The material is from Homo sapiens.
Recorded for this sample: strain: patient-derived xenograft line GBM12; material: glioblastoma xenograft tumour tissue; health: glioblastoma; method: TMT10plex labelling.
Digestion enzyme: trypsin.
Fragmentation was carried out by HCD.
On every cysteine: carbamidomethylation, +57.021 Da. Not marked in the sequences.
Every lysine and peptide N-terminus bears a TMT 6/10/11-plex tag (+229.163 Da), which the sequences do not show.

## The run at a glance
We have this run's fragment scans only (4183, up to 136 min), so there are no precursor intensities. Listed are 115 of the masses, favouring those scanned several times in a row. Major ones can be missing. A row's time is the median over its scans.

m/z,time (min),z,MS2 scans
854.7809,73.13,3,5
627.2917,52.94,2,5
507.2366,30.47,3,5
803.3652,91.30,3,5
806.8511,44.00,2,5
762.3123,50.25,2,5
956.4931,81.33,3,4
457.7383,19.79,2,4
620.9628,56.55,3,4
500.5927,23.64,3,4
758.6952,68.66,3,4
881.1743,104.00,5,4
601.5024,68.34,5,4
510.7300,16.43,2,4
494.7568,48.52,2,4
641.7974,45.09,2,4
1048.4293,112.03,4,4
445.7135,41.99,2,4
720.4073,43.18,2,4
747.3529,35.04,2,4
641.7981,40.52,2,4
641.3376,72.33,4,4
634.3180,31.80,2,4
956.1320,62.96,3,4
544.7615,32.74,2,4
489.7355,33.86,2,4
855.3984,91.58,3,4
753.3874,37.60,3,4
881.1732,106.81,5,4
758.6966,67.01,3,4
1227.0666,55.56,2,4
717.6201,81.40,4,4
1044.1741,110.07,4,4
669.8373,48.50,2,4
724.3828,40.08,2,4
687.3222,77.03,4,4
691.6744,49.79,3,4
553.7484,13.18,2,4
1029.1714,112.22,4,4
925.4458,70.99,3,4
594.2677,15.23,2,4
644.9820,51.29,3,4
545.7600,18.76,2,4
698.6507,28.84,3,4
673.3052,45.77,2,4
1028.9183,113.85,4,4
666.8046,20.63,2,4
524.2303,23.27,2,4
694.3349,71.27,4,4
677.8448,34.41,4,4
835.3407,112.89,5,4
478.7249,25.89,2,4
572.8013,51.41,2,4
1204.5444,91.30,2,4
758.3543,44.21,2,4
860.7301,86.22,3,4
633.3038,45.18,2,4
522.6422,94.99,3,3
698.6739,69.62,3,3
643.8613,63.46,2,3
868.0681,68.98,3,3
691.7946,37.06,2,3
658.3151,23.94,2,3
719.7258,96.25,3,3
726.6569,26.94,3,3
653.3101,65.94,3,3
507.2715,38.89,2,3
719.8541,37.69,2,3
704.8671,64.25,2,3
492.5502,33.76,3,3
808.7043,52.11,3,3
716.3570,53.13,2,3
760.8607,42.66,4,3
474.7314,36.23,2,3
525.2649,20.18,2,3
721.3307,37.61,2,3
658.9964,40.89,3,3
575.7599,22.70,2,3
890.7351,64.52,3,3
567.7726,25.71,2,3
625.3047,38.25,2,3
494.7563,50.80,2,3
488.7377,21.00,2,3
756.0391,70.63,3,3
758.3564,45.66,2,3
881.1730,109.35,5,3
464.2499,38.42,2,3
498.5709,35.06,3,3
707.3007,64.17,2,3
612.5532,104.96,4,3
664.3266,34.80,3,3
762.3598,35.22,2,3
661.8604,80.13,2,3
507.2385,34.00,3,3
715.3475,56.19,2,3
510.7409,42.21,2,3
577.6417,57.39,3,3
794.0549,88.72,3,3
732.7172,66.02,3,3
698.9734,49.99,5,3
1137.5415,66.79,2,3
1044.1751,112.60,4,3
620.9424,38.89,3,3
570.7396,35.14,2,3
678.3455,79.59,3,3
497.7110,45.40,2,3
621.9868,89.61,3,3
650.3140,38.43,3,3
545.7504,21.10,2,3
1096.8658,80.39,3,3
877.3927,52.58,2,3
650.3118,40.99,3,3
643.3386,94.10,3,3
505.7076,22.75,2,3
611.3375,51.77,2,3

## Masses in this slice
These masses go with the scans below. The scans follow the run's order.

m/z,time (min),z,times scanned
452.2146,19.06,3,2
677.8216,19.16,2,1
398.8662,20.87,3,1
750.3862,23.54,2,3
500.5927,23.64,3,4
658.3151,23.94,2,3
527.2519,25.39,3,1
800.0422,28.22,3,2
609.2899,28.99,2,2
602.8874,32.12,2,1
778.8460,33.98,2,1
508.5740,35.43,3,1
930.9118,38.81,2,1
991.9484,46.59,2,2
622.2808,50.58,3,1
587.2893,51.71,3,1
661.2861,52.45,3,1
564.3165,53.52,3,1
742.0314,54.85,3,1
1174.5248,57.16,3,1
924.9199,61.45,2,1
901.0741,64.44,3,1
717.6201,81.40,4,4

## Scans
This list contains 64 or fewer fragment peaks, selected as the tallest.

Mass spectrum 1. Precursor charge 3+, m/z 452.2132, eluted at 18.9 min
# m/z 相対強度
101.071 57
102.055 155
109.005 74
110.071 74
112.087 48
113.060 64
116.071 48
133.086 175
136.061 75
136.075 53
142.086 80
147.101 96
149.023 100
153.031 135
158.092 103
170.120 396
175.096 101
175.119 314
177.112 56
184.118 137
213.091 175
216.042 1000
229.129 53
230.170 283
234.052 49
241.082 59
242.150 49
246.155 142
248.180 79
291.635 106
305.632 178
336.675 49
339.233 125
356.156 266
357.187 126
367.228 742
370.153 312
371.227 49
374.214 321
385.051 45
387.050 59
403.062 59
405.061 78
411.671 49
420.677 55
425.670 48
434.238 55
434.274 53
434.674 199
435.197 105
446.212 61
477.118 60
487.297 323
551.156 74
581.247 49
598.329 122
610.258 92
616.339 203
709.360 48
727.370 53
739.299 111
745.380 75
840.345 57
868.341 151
Assignments:
175.119 → y1
246.155 → y2
374.214 → y3
487.297 → y4
616.339 → y5
745.380 → y6
367.228 → b1
184.118 → b1++
610.258 → b2
305.632 → b2++
739.299 → b3
370.153 → b3++
868.341 → b4
434.674 → b4++
158.092 → y1-NH3
229.129 → y2-NH3
357.187 → y3-NH3
598.329 → y5-H2O
727.370 → y6-H2O
425.670 → b4-H2O++
339.233 → a1
840.345 → a4
446.212 → prec-H2O+++
242.150 → LQ internal
101.071 → Q immonium
102.055 → E immonium
110.071 → H immonium
112.087 → R-NH3 immonium
136.075 → Y immonium
216.042 → Y(ph) immonium
230.170 → cleaved tag
Proposed peptide: HY[Phospho]EELQAR (90%)

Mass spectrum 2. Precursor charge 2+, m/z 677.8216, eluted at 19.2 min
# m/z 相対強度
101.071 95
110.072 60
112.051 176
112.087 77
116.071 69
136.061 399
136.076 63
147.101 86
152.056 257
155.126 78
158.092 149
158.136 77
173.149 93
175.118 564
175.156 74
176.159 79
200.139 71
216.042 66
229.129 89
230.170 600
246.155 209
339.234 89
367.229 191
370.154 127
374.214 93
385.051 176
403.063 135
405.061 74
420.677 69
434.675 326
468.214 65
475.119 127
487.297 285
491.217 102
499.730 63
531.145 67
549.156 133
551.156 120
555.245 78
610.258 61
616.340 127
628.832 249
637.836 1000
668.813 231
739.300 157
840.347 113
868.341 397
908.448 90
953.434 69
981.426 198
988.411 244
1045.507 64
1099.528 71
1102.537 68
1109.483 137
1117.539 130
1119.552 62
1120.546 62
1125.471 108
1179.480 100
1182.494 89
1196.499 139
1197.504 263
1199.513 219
Same neutral mass as scan 1, in a different charge state and at about the same time. Shared peaks include that scan's b3, b4, b4++, y1, y2, y3, y4 and y5.
Assignments:
175.118 → y1
246.155 → y2
374.214 → y3
487.297 → y4
616.340 → y5
988.411 → y7
367.229 → b1
610.258 → b2
739.300 → b3
868.341 → b4
434.675 → b4++
981.426 → b5
491.217 → b5++
1109.483 → b6
555.245 → b6++
158.092 → y1-NH3
229.129 → y2-NH3
339.234 → a1
840.347 → a4
953.434 → a5
628.832 → prec-H3PO4++
668.813 → prec-H2O++
101.071 → Q immonium
110.072 → H immonium
112.087 → R-NH3 immonium
136.076 → Y immonium
216.042 → Y(ph) immonium
230.170 → cleaved tag
Proposed peptide: HY[Phospho]EELQAR (99%)

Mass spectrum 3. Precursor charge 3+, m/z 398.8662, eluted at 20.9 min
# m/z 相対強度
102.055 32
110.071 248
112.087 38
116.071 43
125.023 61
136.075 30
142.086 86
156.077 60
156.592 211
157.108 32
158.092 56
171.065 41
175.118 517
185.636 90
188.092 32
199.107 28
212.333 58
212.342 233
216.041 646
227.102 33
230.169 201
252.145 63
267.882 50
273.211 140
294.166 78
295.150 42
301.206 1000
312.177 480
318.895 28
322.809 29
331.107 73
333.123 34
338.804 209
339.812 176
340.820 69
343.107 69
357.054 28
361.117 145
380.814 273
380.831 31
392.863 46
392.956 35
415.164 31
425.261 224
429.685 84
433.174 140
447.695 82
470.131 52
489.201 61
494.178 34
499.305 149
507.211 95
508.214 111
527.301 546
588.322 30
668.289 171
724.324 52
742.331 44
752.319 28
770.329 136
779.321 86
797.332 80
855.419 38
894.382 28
Assignments:
175.118 → y1
312.177 → y2
156.592 → y2++
425.261 → y3
668.289 → y4
797.332 → y5
894.382 → y6
447.695 → y6++
301.206 → b1
527.301 → b3
770.329 → b4
157.108 → y1-H2O
158.092 → y1-NH3
294.166 → y2-H2O
295.150 → y2-NH3
779.321 → y5-H2O
752.319 → b4-H2O
273.211 → a1
499.305 → a3
742.331 → a4
392.863 → prec-H2O+++
199.107 → PE-CO internal
227.102 → PE internal
470.131 → PEY[Phospho] internal
494.178 → Y[Phospho]LH internal
102.055 → E immonium
110.071 → H immonium
112.087 → R-NH3 immonium
136.075 → Y immonium
216.041 → Y(ph) immonium
230.169 → cleaved tag
Proposed peptide: APEY[Phospho]LHR (99%)

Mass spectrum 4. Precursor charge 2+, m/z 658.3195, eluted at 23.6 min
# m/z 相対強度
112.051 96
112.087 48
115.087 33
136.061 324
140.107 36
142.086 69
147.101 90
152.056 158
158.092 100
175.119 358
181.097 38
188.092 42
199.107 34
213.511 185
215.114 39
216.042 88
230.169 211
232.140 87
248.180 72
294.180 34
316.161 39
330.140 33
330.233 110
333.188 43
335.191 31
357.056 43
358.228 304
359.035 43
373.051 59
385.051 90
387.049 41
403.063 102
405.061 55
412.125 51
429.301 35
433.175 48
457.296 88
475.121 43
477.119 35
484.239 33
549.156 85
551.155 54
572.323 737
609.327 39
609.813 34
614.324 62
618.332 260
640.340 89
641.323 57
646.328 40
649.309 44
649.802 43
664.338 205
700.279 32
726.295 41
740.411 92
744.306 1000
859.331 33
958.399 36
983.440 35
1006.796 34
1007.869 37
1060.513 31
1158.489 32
Assignments:
175.119 → y1
232.140 → y2
333.188 → y3
744.306 → y6
859.331 → y7
958.399 → y8
358.228 → b1
457.296 → b2
572.323 → b3
740.411 → b5
983.440 → b6
158.092 → y1-NH3
215.114 → y2-NH3
316.161 → y3-NH3
726.295 → y6-H2O
330.233 → a1
429.301 → a2
609.327 → prec-H3PO4++
649.309 → prec-H2O++
649.802 → prec-NH3++
412.125 → PAY[Phospho] internal
112.087 → R-NH3 immonium
216.042 → Y(ph) immonium
230.169 → cleaved tag
Proposed peptide: QVDPAY[Phospho]TGR (90%)

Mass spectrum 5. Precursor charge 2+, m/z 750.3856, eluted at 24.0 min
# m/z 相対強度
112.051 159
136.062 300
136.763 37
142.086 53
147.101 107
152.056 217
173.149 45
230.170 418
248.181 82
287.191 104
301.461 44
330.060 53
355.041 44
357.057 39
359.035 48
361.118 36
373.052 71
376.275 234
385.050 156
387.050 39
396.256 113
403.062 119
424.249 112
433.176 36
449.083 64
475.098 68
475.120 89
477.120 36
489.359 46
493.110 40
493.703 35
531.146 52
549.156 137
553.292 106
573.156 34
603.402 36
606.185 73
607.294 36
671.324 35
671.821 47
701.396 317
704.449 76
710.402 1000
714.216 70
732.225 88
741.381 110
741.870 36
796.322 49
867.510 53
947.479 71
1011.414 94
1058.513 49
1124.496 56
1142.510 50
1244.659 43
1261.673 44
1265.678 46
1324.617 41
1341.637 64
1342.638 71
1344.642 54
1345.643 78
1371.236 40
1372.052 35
Assignments:
376.275 → y1
489.359 → y2
603.402 → y3
704.449 → y4
947.479 → y5
607.294 → y7++
287.191 → b1
424.249 → b2
553.292 → b3
796.322 → b4
1011.414 → b6
1124.496 → b7
1058.513 → y6-H2O
396.256 → a2
701.396 → prec-H3PO4++
741.381 → prec-H2O++
741.870 → prec-NH3++
230.170 → cleaved tag
Proposed peptide: GHEY[Phospho]TNIK (99%)

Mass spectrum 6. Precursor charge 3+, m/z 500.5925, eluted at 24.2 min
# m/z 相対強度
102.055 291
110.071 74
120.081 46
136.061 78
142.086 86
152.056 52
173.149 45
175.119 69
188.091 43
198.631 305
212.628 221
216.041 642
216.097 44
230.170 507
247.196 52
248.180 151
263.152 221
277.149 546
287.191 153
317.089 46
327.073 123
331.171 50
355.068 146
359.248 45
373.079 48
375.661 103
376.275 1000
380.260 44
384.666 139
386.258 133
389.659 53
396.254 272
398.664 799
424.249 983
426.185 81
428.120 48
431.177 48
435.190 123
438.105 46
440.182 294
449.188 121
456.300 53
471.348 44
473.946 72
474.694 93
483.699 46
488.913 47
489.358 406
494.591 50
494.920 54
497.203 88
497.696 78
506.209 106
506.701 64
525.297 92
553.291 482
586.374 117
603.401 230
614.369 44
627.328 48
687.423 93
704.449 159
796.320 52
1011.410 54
Same neutral mass as scan 5, at another charge and at about the same time. The peaks in common include that scan's b2, b3, b4, b6, y1, y2, y3 and y4.
Assignments:
376.275 → y1
489.358 → y2
603.401 → y3
704.449 → y4
287.191 → b1
424.249 → b2
212.628 → b2++
553.291 → b3
277.149 → b3++
796.320 → b4
398.664 → b4++
449.188 → b5++
1011.410 → b6
506.209 → b6++
359.248 → y1-NH3
471.348 → y2-H2O
586.374 → y3-NH3
687.423 → y4-NH3
389.659 → b4-H2O++
440.182 → b5-H2O++
497.203 → b6-H2O++
497.696 → b6-NH3++
396.254 → a2
525.297 → a3
494.591 → prec-H2O+++
494.920 → prec-NH3+++
216.097 → TN internal
355.068 → EY[Phospho]-H2O internal
373.079 → EY[Phospho] internal
102.055 → E immonium
110.071 → H immonium
216.041 → Y(ph) immonium
230.170 → cleaved tag
Proposed peptide: GHEY[Phospho]TNIK (99%)

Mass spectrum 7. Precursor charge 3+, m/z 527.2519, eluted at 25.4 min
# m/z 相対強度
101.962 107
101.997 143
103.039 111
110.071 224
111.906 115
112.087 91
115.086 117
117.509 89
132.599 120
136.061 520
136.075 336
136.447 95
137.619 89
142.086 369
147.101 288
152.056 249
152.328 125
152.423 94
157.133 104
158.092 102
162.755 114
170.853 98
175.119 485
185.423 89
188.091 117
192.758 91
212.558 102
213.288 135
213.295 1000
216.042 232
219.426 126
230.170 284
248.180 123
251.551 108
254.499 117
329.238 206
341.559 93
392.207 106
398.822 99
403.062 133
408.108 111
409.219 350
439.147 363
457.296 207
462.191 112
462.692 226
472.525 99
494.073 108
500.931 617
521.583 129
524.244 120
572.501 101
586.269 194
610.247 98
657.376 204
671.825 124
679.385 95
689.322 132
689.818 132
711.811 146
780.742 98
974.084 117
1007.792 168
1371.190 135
Assignments:
175.119 → y1
409.219 → y3
524.244 → y4
462.191 → y6++
329.238 → b1
457.296 → b2
657.376 → b4
586.269 → b7++
158.092 → y1-NH3
112.087 → R-NH3 immonium
136.075 → Y immonium
216.042 → Y(ph) immonium
230.170 → cleaved tag
Proposed peptide: VQAEY[Phospho]RDAYR (99%)

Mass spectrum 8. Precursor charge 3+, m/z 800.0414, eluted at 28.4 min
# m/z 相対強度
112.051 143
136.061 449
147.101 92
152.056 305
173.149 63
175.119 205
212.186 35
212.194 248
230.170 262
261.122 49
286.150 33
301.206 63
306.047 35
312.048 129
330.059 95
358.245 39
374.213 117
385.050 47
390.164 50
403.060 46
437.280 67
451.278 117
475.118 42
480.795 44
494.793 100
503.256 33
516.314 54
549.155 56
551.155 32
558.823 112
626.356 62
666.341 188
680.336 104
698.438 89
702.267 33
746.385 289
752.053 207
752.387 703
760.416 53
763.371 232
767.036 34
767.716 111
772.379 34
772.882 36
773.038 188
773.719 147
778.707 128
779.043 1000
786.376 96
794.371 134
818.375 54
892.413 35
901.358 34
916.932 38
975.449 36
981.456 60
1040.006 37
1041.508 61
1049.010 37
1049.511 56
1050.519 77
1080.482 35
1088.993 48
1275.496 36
Assignments:
175.119 → y1
374.213 → y3
503.256 → y4
763.371 → y6
892.413 → y7
301.206 → b1
358.245 → b3++
451.278 → b5++
494.793 → b6++
558.823 → b8++
680.336 → b9++
818.375 → b11++
286.150 → y2-NH3
975.449 → y8-CH4SO
1275.496 → y10-CH4SO
778.707 → prec-CH4SO+++
794.371 → prec-NH3+++
230.170 → cleaved tag
Proposed peptide: AGKGESAGY[Phospho]M[Oxidation]EPYEAQR (99%)

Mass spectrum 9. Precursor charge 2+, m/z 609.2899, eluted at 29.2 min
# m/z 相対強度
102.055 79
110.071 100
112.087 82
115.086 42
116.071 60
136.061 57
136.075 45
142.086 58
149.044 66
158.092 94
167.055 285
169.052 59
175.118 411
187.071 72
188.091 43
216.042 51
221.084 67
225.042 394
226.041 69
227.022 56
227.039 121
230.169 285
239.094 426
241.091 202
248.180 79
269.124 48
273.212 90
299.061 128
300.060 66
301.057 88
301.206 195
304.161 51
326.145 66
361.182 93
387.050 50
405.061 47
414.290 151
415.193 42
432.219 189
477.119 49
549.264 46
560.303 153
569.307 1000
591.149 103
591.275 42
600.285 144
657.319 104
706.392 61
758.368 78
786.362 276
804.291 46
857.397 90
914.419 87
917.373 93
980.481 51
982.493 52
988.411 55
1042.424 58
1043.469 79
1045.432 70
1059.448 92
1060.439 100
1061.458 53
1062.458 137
Assignments:
175.118 → y1
304.161 → y2
361.182 → y3
432.219 → y4
804.291 → y6
917.373 → y7
301.206 → b1
414.290 → b2
657.319 → b3
786.362 → b4
857.397 → b5
914.419 → b6
1043.469 → b7
158.092 → y1-NH3
415.193 → y4-NH3
273.212 → a1
758.368 → a4
560.303 → prec-H3PO4++
600.285 → prec-H2O++
102.055 → E immonium
112.087 → R-NH3 immonium
136.075 → Y immonium
216.042 → Y(ph) immonium
230.169 → cleaved tag
Proposed peptide: ALY[Phospho]EAGER (99%)

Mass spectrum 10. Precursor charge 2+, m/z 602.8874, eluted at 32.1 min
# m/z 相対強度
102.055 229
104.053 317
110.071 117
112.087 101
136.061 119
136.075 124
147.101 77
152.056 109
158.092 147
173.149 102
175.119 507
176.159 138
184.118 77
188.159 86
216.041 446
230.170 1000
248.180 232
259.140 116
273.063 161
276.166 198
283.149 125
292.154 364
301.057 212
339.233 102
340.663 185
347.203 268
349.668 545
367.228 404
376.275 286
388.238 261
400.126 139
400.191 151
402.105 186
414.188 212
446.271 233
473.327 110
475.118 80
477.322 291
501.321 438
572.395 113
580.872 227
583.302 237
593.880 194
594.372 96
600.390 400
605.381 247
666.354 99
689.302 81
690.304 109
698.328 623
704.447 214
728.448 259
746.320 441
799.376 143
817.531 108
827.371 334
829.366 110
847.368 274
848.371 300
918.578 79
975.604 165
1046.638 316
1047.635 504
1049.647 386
Assignments:
376.275 → y1
477.322 → y2
605.381 → y3
704.447 → y4
817.531 → y5
918.578 → y6
388.238 → b2
501.321 → b3
600.390 → b4
728.448 → b5
473.327 → a3
572.395 → a4
593.880 → prec-H2O++
594.372 → prec-NH3++
230.170 → cleaved tag
Proposed peptide: GTLVQTK (99%)

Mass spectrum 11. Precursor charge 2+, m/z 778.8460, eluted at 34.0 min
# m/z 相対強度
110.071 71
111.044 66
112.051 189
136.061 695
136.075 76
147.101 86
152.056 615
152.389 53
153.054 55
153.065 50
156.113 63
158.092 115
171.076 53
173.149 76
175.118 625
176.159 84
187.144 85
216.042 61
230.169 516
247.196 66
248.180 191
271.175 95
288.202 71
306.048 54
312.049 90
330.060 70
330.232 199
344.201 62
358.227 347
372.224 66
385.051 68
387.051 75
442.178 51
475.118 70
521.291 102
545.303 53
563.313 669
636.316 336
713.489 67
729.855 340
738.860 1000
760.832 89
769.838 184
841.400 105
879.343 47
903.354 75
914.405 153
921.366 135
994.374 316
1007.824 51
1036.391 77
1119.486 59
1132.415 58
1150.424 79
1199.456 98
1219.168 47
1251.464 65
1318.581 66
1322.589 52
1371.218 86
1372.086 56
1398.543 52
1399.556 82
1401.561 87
Assignments:
175.118 → y1
288.202 → y2
563.313 → y5
921.366 → y7
1036.391 → y8
1199.456 → y9
358.227 → b1
521.291 → b2
636.316 → b3
879.343 → b4
994.374 → b5
158.092 → y1-NH3
271.175 → y2-NH3
372.224 → y3-NH3
545.303 → y5-H2O
903.354 → y7-H2O
1150.424 → b7-H2O
1251.464 → b8-H2O
330.232 → a1
729.855 → prec-H3PO4++
769.838 → prec-H2O++
136.075 → Y immonium
216.042 → Y(ph) immonium
230.169 → cleaved tag
Proposed peptide: QYDY[Phospho]DSSTIR (99%)

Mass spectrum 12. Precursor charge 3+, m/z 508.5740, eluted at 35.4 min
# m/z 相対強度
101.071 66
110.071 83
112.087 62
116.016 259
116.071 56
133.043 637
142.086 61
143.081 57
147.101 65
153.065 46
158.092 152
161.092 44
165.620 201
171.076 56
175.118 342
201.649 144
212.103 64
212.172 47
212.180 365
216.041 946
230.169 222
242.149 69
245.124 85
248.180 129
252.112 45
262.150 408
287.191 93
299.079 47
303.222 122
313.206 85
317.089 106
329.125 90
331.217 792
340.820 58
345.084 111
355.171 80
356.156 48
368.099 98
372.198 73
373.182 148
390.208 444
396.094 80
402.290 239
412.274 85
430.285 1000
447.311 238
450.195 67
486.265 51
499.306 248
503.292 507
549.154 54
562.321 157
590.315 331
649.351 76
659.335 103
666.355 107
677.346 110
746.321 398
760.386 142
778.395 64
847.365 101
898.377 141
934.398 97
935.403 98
Assignments:
175.118 → y1
262.150 → y2
390.208 → y3
503.292 → y4
746.321 → y5
847.365 → y6
934.398 → y7
331.217 → b1
430.285 → b2
590.315 → b3
677.346 → b4
778.395 → b5
158.092 → y1-NH3
245.124 → y2-NH3
372.198 → y3-H2O
373.182 → y3-NH3
486.265 → y4-NH3
412.274 → b2-H2O
659.335 → b4-H2O
760.386 → b5-H2O
303.222 → a1
402.290 → a2
562.321 → a3
649.351 → a4
242.149 → LQ internal
317.089 → TY[Phospho]-CO internal
345.084 → TY[Phospho] internal
101.071 → Q immonium
112.087 → R-NH3 immonium
133.043 → C(cam) immonium
216.041 → Y(ph) immonium
230.169 → cleaved tag
935.403 → y7 isotope
Proposed peptide: TVCSTY[Phospho]LQSR (98%)

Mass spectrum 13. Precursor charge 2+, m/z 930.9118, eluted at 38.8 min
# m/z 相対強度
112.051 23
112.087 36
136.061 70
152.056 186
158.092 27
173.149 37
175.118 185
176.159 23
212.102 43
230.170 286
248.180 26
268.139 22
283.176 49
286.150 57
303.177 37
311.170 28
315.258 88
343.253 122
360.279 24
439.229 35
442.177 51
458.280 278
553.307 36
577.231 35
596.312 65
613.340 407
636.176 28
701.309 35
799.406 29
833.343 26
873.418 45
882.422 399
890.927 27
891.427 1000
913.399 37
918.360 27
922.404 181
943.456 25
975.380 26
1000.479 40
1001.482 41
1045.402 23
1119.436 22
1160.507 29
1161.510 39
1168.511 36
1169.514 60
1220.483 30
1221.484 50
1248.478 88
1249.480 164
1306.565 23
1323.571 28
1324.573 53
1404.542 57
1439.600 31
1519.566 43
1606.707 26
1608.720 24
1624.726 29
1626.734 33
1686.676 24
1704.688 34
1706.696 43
Assignments:
175.118 → y1
303.177 → y2
613.340 → y6
799.406 → y8
943.456 → y10
1000.479 → y11
1160.507 → y12
343.253 → b1
458.280 → b2
701.309 → b3
918.360 → b5
975.380 → b6
1119.436 → b8
1248.478 → b9
158.092 → y1-NH3
286.150 → y2-NH3
596.312 → y6-NH3
315.258 → a1
1220.483 → a9
212.102 → PGG internal
311.170 → PGGV internal
439.229 → PGGVQ internal
112.087 → R-NH3 immonium
230.170 → cleaved tag
1001.482 → y11 isotope
1161.510 → y12 isotope
Proposed peptide: LDY[Phospho]CGGSGEPGGVQR (99%)

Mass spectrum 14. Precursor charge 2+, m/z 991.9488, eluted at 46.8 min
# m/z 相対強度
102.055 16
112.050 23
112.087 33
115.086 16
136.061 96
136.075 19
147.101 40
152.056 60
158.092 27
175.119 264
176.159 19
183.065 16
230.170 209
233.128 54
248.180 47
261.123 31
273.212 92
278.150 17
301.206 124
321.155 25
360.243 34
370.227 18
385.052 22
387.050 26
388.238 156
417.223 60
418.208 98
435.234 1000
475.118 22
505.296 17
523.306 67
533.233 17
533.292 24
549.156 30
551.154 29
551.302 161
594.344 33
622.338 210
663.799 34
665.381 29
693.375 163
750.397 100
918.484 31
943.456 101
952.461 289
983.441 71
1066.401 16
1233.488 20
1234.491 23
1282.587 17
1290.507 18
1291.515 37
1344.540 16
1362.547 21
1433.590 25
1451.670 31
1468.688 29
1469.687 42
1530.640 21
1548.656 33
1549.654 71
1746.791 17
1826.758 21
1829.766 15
Assignments:
175.119 → y1
435.234 → y3
1233.488 → y10
1290.507 → y11
301.206 → b1
388.238 → b2
551.302 → b3
622.338 → b4
693.375 → b5
750.397 → b6
918.484 → b8
1548.656 → b13
158.092 → y1-NH3
321.155 → y2-NH3
417.223 → y3-H2O
418.208 → y3-NH3
533.233 → y4-NH3
370.227 → b2-H2O
533.292 → b3-H2O
1530.640 → b13-H2O
273.212 → a1
360.243 → a2
523.306 → a3
594.344 → a4
665.381 → a5
233.128 → PY-CO internal
261.123 → PY internal
112.087 → R-NH3 immonium
136.075 → Y immonium
230.170 → cleaved tag
1234.491 → y10 isotope
Proposed peptide: ASYAAGPASNY[Phospho]ADPYR (98%)

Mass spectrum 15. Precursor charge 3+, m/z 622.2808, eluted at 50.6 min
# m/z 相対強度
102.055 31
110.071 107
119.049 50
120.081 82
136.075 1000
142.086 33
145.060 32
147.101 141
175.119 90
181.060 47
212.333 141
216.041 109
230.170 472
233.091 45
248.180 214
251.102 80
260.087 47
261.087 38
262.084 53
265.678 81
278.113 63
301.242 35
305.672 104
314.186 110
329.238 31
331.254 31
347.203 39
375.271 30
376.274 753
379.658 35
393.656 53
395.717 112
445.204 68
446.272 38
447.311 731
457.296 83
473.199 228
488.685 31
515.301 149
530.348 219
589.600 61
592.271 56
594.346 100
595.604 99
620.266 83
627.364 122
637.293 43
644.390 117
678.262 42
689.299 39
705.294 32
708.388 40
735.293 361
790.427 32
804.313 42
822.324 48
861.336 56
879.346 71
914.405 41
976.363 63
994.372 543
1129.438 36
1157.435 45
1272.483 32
Assignments:
376.274 → y1
447.311 → y2
594.346 → y3
708.388 → y4
473.199 → b1
620.266 → b2
735.293 → b3
822.324 → b4
879.346 → b5
994.372 → b6
1157.435 → b7
530.348 → y3-CH4SO
644.390 → y4-CH4SO
804.313 → b4-H2O
861.336 → b5-H2O
976.363 → b6-H2O
445.204 → a1
592.271 → a2
1129.438 → a7
145.060 → SG internal
260.087 → DSG internal
262.084 → NM[Oxidation] internal
278.113 → YN internal
120.081 → F immonium
136.075 → Y immonium
216.041 → Y(ph) immonium
230.170 → cleaved tag
Proposed peptide: Y[Phospho]FDSGDYNM[Oxidation]AK (99%)

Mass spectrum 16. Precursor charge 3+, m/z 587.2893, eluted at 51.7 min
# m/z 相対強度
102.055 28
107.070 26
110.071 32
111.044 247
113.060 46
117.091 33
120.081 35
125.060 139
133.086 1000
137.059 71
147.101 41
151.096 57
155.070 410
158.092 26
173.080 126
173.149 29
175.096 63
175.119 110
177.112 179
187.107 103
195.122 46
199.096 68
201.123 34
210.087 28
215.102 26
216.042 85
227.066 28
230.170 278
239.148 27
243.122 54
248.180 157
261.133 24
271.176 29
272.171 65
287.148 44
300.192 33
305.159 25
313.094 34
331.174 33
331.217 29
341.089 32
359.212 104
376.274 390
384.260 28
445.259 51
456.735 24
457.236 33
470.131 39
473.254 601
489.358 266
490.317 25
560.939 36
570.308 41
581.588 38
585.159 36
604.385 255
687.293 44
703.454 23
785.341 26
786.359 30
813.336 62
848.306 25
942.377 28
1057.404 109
Assignments:
376.274 → y1
489.358 → y2
604.385 → y3
703.454 → y4
359.212 → b1
473.254 → b2
570.308 → b3
813.336 → b4
942.377 → b5
1057.404 → b6
331.217 → a1
445.259 → a2
785.341 → a4
470.131 → PY[Phospho]E internal
585.159 → PY[Phospho]ED internal
102.055 → E immonium
216.042 → Y(ph) immonium
230.170 → cleaved tag
Proposed peptide: ENPY[Phospho]EDVDLK (99%)

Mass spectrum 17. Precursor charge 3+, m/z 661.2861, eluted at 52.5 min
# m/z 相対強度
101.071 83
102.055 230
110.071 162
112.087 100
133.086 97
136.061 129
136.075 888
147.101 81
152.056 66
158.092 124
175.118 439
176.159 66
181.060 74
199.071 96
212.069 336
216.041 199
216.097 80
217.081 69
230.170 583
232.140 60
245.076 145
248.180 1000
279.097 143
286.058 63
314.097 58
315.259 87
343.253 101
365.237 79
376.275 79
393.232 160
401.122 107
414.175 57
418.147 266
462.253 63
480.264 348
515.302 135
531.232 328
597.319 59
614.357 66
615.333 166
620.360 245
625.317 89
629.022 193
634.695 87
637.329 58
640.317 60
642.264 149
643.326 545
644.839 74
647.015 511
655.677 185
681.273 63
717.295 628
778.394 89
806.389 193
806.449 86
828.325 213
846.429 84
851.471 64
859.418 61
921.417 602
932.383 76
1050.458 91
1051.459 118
Assignments:
175.118 → y1
418.147 → y2
531.232 → y3
717.295 → y5
932.383 → y7
393.232 → b1
480.264 → b2
643.326 → b3
806.389 → b4
921.417 → b5
1050.458 → b6
158.092 → y1-NH3
401.122 → y2-NH3
642.264 → y4-H2O
828.325 → y6-NH3
414.175 → y6-H2O++
462.253 → b2-H2O
625.317 → b3-H2O
365.237 → a1
615.333 → a3
778.394 → a4
199.071 → ES-H2O internal
216.097 → SQ internal
217.081 → ES internal
245.076 → DE internal
279.097 → YD internal
101.071 → Q immonium
102.055 → E immonium
112.087 → R-NH3 immonium
136.075 → Y immonium
216.041 → Y(ph) immonium
230.170 → cleaved tag
1051.459 → b6 isotope
Proposed peptide: YSYYDESQGEIY[Phospho]R (99%)

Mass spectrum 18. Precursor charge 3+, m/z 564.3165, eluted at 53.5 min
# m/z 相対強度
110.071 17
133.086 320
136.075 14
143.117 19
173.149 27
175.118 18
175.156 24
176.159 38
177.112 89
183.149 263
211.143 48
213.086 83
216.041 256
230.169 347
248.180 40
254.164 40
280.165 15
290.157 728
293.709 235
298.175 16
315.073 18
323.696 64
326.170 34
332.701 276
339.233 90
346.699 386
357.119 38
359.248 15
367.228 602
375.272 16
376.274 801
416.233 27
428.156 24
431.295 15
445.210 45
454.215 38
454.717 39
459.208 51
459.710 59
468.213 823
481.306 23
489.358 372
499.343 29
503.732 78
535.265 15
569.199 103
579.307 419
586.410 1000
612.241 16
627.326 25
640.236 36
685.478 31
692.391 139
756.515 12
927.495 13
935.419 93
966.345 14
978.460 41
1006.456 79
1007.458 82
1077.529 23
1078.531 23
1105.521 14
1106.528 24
Assignments:
376.274 → y1
489.358 → y2
586.410 → y3
293.709 → y3++
685.478 → y4
756.515 → y5
367.228 → b1
579.307 → b3
290.157 → b3++
692.391 → b4
346.699 → b4++
935.419 → b5
468.213 → b5++
1006.456 → b6
503.732 → b6++
1105.521 → b7
359.248 → y1-NH3
459.208 → b5-H2O++
339.233 → a1
978.460 → a6
1077.529 → a7
183.149 → PI-CO internal
211.143 → PI internal
213.086 → PD internal
315.073 → Y[Phospho]A internal
326.170 → PDI internal
357.119 → IY[Phospho] internal
428.156 → IY[Phospho]A internal
569.199 → PDIY[Phospho] internal
640.236 → PDIY[Phospho]A internal
110.071 → H immonium
136.075 → Y immonium
216.041 → Y(ph) immonium
230.169 → cleaved tag
459.710 → b5-H2O++ isotope
1007.458 → b6 isotope
1078.531 → a7 isotope
Proposed peptide: HPDIY[Phospho]AVPIK (99%)

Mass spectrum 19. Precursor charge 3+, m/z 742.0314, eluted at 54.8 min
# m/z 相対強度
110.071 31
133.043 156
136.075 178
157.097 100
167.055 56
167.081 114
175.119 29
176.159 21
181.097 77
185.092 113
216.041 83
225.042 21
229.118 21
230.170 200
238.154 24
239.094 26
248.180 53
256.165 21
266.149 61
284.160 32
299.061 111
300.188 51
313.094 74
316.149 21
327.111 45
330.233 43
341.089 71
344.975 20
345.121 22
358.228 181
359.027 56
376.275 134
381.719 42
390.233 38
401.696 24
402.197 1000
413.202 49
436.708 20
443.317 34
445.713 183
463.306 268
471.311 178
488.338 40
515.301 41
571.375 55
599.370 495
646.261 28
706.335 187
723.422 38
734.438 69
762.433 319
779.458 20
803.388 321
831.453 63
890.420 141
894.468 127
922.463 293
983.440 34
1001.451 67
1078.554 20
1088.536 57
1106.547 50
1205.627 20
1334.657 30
Assignments:
376.275 → y1
463.306 → y2
706.335 → y3
803.388 → y4
402.197 → y4++
890.420 → y5
445.713 → y5++
358.228 → b1
471.311 → b2
599.370 → b3
762.433 → b4
922.463 → b5
1106.547 → b7
1334.657 → b9
436.708 → y5-H2O++
1001.451 → y6-H2O
1088.536 → b7-H2O
330.233 → a1
443.317 → a2
571.375 → a3
734.438 → a4
894.468 → a5
1078.554 → a7
157.097 → PS-CO internal
167.081 → PS-H2O internal
185.092 → PS internal
229.118 → VE internal
266.149 → PSV-H2O internal
284.160 → PSV internal
313.094 → PY[Phospho]-CO internal
316.149 → SVE internal
327.111 → CPS-H2O internal
341.089 → PY[Phospho] internal
345.121 → CPS internal
413.202 → PSVE internal
133.043 → C(cam) immonium
136.075 → Y immonium
216.041 → Y(ph) immonium
230.170 → cleaved tag
Proposed peptide: QLQYCPSVESPY[Phospho]SK (99%)

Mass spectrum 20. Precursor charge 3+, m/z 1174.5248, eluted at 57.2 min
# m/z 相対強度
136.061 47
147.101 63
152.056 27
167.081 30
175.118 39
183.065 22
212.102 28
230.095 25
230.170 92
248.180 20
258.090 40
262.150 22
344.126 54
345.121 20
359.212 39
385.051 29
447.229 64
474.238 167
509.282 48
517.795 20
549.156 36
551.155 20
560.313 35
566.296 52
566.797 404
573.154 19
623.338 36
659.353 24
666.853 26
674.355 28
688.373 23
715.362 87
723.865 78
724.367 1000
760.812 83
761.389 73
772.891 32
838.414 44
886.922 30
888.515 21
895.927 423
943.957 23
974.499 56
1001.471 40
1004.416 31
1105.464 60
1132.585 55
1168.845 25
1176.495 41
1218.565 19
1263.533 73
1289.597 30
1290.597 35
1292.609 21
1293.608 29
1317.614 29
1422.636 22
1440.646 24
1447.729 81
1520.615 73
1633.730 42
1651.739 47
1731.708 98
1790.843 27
Assignments:
175.118 → y1
262.150 → y2
447.229 → y4
560.313 → y5
674.355 → y6
761.389 → y7
1004.416 → y8
1105.464 → y9
1176.495 → y10
1263.533 → y11
1520.615 → y13
760.812 → y13++
1731.708 → y15
359.212 → b1
474.238 → b2
888.515 → b4
509.282 → b5++
1132.585 → b6
566.797 → b6++
623.338 → b7++
666.853 → b8++
1447.729 → b9
724.367 → b9++
772.891 → b10++
838.414 → b11++
1790.843 → b12
895.927 → b12++
1001.471 → b14++
715.362 → b9-H2O++
886.922 → b12-H2O++
1168.845 → prec-NH3+++
212.102 → PN internal
230.095 → PC-CO internal
258.090 → PC internal
344.126 → DPM internal
345.121 → PCS internal
659.353 → DGKE internal
230.170 → cleaved tag
Proposed peptide: EDGKEDISDPMDPNPCSATY[Phospho]SNLGQSR (98%)

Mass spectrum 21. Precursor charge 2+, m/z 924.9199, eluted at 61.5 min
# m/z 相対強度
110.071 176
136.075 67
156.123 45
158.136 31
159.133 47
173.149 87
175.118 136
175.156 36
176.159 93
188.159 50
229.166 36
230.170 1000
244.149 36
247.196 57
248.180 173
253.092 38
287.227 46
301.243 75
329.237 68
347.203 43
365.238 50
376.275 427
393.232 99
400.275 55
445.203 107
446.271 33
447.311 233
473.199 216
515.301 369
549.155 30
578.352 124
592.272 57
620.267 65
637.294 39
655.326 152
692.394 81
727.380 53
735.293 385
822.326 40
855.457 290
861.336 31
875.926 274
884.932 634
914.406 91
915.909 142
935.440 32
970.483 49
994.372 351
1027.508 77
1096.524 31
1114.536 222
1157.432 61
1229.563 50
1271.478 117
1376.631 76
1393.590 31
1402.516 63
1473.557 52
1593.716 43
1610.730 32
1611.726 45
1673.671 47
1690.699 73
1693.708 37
Compared with scan 15, this peptide measures about 16.00 Da lighter. Shared peaks include that scan's b1, b2, b3, b4, b6, b7, y1 and y2. Moved by the same mass: scan 15's y3 to 578.352, y4 to 692.394.
Assignments:
376.275 → y1
447.311 → y2
578.352 → y3
692.394 → y4
855.457 → y5
970.483 → y6
1027.508 → y7
1114.536 → y8
1229.563 → y9
1376.631 → y10
473.199 → b1
620.267 → b2
735.293 → b3
822.326 → b4
994.372 → b6
1157.432 → b7
1271.478 → b8
1402.516 → b9
1473.557 → b10
1096.524 → y8-H2O
861.336 → b5-H2O
445.203 → a1
592.272 → a2
875.926 → prec-H3PO4++
915.909 → prec-H2O++
136.075 → Y immonium
230.170 → cleaved tag
Proposed peptide: Y[Phospho]FDSGDYNMAK (99%)

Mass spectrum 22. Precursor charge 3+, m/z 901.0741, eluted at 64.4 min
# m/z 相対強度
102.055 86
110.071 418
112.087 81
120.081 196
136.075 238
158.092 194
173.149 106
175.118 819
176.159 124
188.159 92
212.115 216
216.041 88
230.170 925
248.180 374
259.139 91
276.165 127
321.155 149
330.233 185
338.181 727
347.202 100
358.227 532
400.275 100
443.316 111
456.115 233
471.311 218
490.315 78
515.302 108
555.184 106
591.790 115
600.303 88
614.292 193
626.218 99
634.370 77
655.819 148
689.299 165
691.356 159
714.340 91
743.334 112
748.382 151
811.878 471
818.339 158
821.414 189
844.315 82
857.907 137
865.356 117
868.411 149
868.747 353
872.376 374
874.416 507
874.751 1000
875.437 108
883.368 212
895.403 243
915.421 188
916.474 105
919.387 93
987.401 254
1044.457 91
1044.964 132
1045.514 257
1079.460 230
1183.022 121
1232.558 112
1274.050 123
Assignments:
175.118 → y1
338.181 → y2
614.292 → y4
743.334 → y5
872.376 → y6
987.401 → y7
811.878 → y10++
358.227 → b1
471.311 → b2
714.340 → b3
1079.460 → b6
857.907 → b9++
915.421 → b10++
1044.457 → b12++
158.092 → y1-NH3
321.155 → y2-NH3
330.233 → a1
443.316 → a2
868.411 → prec-H3PO4+++
895.403 → prec-NH3+++
102.055 → E immonium
112.087 → R-NH3 immonium
120.081 → F immonium
136.075 → Y immonium
216.041 → Y(ph) immonium
230.170 → cleaved tag
868.747 → prec-H3PO4+++ isotope
1044.964 → b12++ isotope
Proposed peptide: QIY[Phospho]YSDKYDDEEFEYR (60%); QIYY[Phospho]SDKYDDEEFEYR (35%)
The doubt is over which residue is modified.

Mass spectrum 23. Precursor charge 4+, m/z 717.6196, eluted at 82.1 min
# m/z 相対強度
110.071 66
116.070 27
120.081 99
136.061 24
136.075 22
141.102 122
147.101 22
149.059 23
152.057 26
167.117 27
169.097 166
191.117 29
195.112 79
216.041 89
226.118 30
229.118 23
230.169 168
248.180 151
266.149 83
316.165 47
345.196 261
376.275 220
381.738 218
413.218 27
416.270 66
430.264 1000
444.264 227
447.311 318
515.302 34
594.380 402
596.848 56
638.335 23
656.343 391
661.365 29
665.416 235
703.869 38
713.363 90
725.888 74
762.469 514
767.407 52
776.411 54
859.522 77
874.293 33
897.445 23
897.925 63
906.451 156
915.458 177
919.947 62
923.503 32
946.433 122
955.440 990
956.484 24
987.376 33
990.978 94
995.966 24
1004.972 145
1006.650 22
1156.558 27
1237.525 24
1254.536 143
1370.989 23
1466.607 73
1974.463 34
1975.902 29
Assignments:
376.275 → y1
447.311 → y2
594.380 → y3
665.416 → y4
762.469 → y5
381.738 → y5++
859.522 → y6
430.264 → y6++
345.196 → b1
444.264 → b2
656.343 → b4
713.363 → b5
923.503 → b7
596.848 → b9++
661.365 → b10++
725.888 → b11++
776.411 → b12++
897.925 → b13++
955.440 → b14++
1004.972 → b15++
638.335 → b4-H2O
767.407 → b12-H2O++
946.433 → b14-H2O++
995.966 → b15-H2O++
416.270 → a2
956.484 → prec+++
141.102 → PA-CO internal
167.117 → PP-CO internal
169.097 → PA internal
195.112 → PP internal
266.149 → PPA internal
316.165 → PAF internal
413.218 → PPAF internal
120.081 → F immonium
136.075 → Y immonium
216.041 → Y(ph) immonium
230.169 → cleaved tag
Proposed peptide: DVPDGPLLREETY[Phospho]DVPPAFAK (80%); DVPDGPLLREET[Phospho]YDVPPAFAK (15%)
The doubt is over which residue is modified.

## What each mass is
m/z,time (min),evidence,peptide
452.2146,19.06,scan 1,HY[Phospho]EELQAR
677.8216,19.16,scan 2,HY[Phospho]EELQAR
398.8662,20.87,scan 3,APEY[Phospho]LHR
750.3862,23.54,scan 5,GHEY[Phospho]TNIK
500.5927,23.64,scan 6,GHEY[Phospho]TNIK
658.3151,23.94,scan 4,QVDPAY[Phospho]TGR
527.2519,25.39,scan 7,VQAEY[Phospho]RDAYR
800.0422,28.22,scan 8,AGKGESAGY[Phospho]M[Oxidation]EPYEAQR
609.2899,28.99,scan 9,ALY[Phospho]EAGER
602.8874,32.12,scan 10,GTLVQTK
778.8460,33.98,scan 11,QYDY[Phospho]DSSTIR
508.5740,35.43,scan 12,TVCSTY[Phospho]LQSR
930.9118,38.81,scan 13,LDY[Phospho]CGGSGEPGGVQR
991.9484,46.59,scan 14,ASYAAGPASNY[Phospho]ADPYR
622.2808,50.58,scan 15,Y[Phospho]FDSGDYNM[Oxidation]AK
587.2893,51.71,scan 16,ENPY[Phospho]EDVDLK
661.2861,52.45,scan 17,YSYYDESQGEIY[Phospho]R
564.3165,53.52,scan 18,HPDIY[Phospho]AVPIK
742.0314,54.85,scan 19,QLQYCPSVESPY[Phospho]SK
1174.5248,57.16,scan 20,EDGKEDISDPMDPNPCSATY[Phospho]SNLGQSR
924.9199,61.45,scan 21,Y[Phospho]FDSGDYNMAK
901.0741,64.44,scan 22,QIY[Phospho]YSDKYDDEEFEYR (site uncertain)
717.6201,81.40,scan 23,DVPDGPLLREETY[Phospho]DVPPAFAK (site uncertain)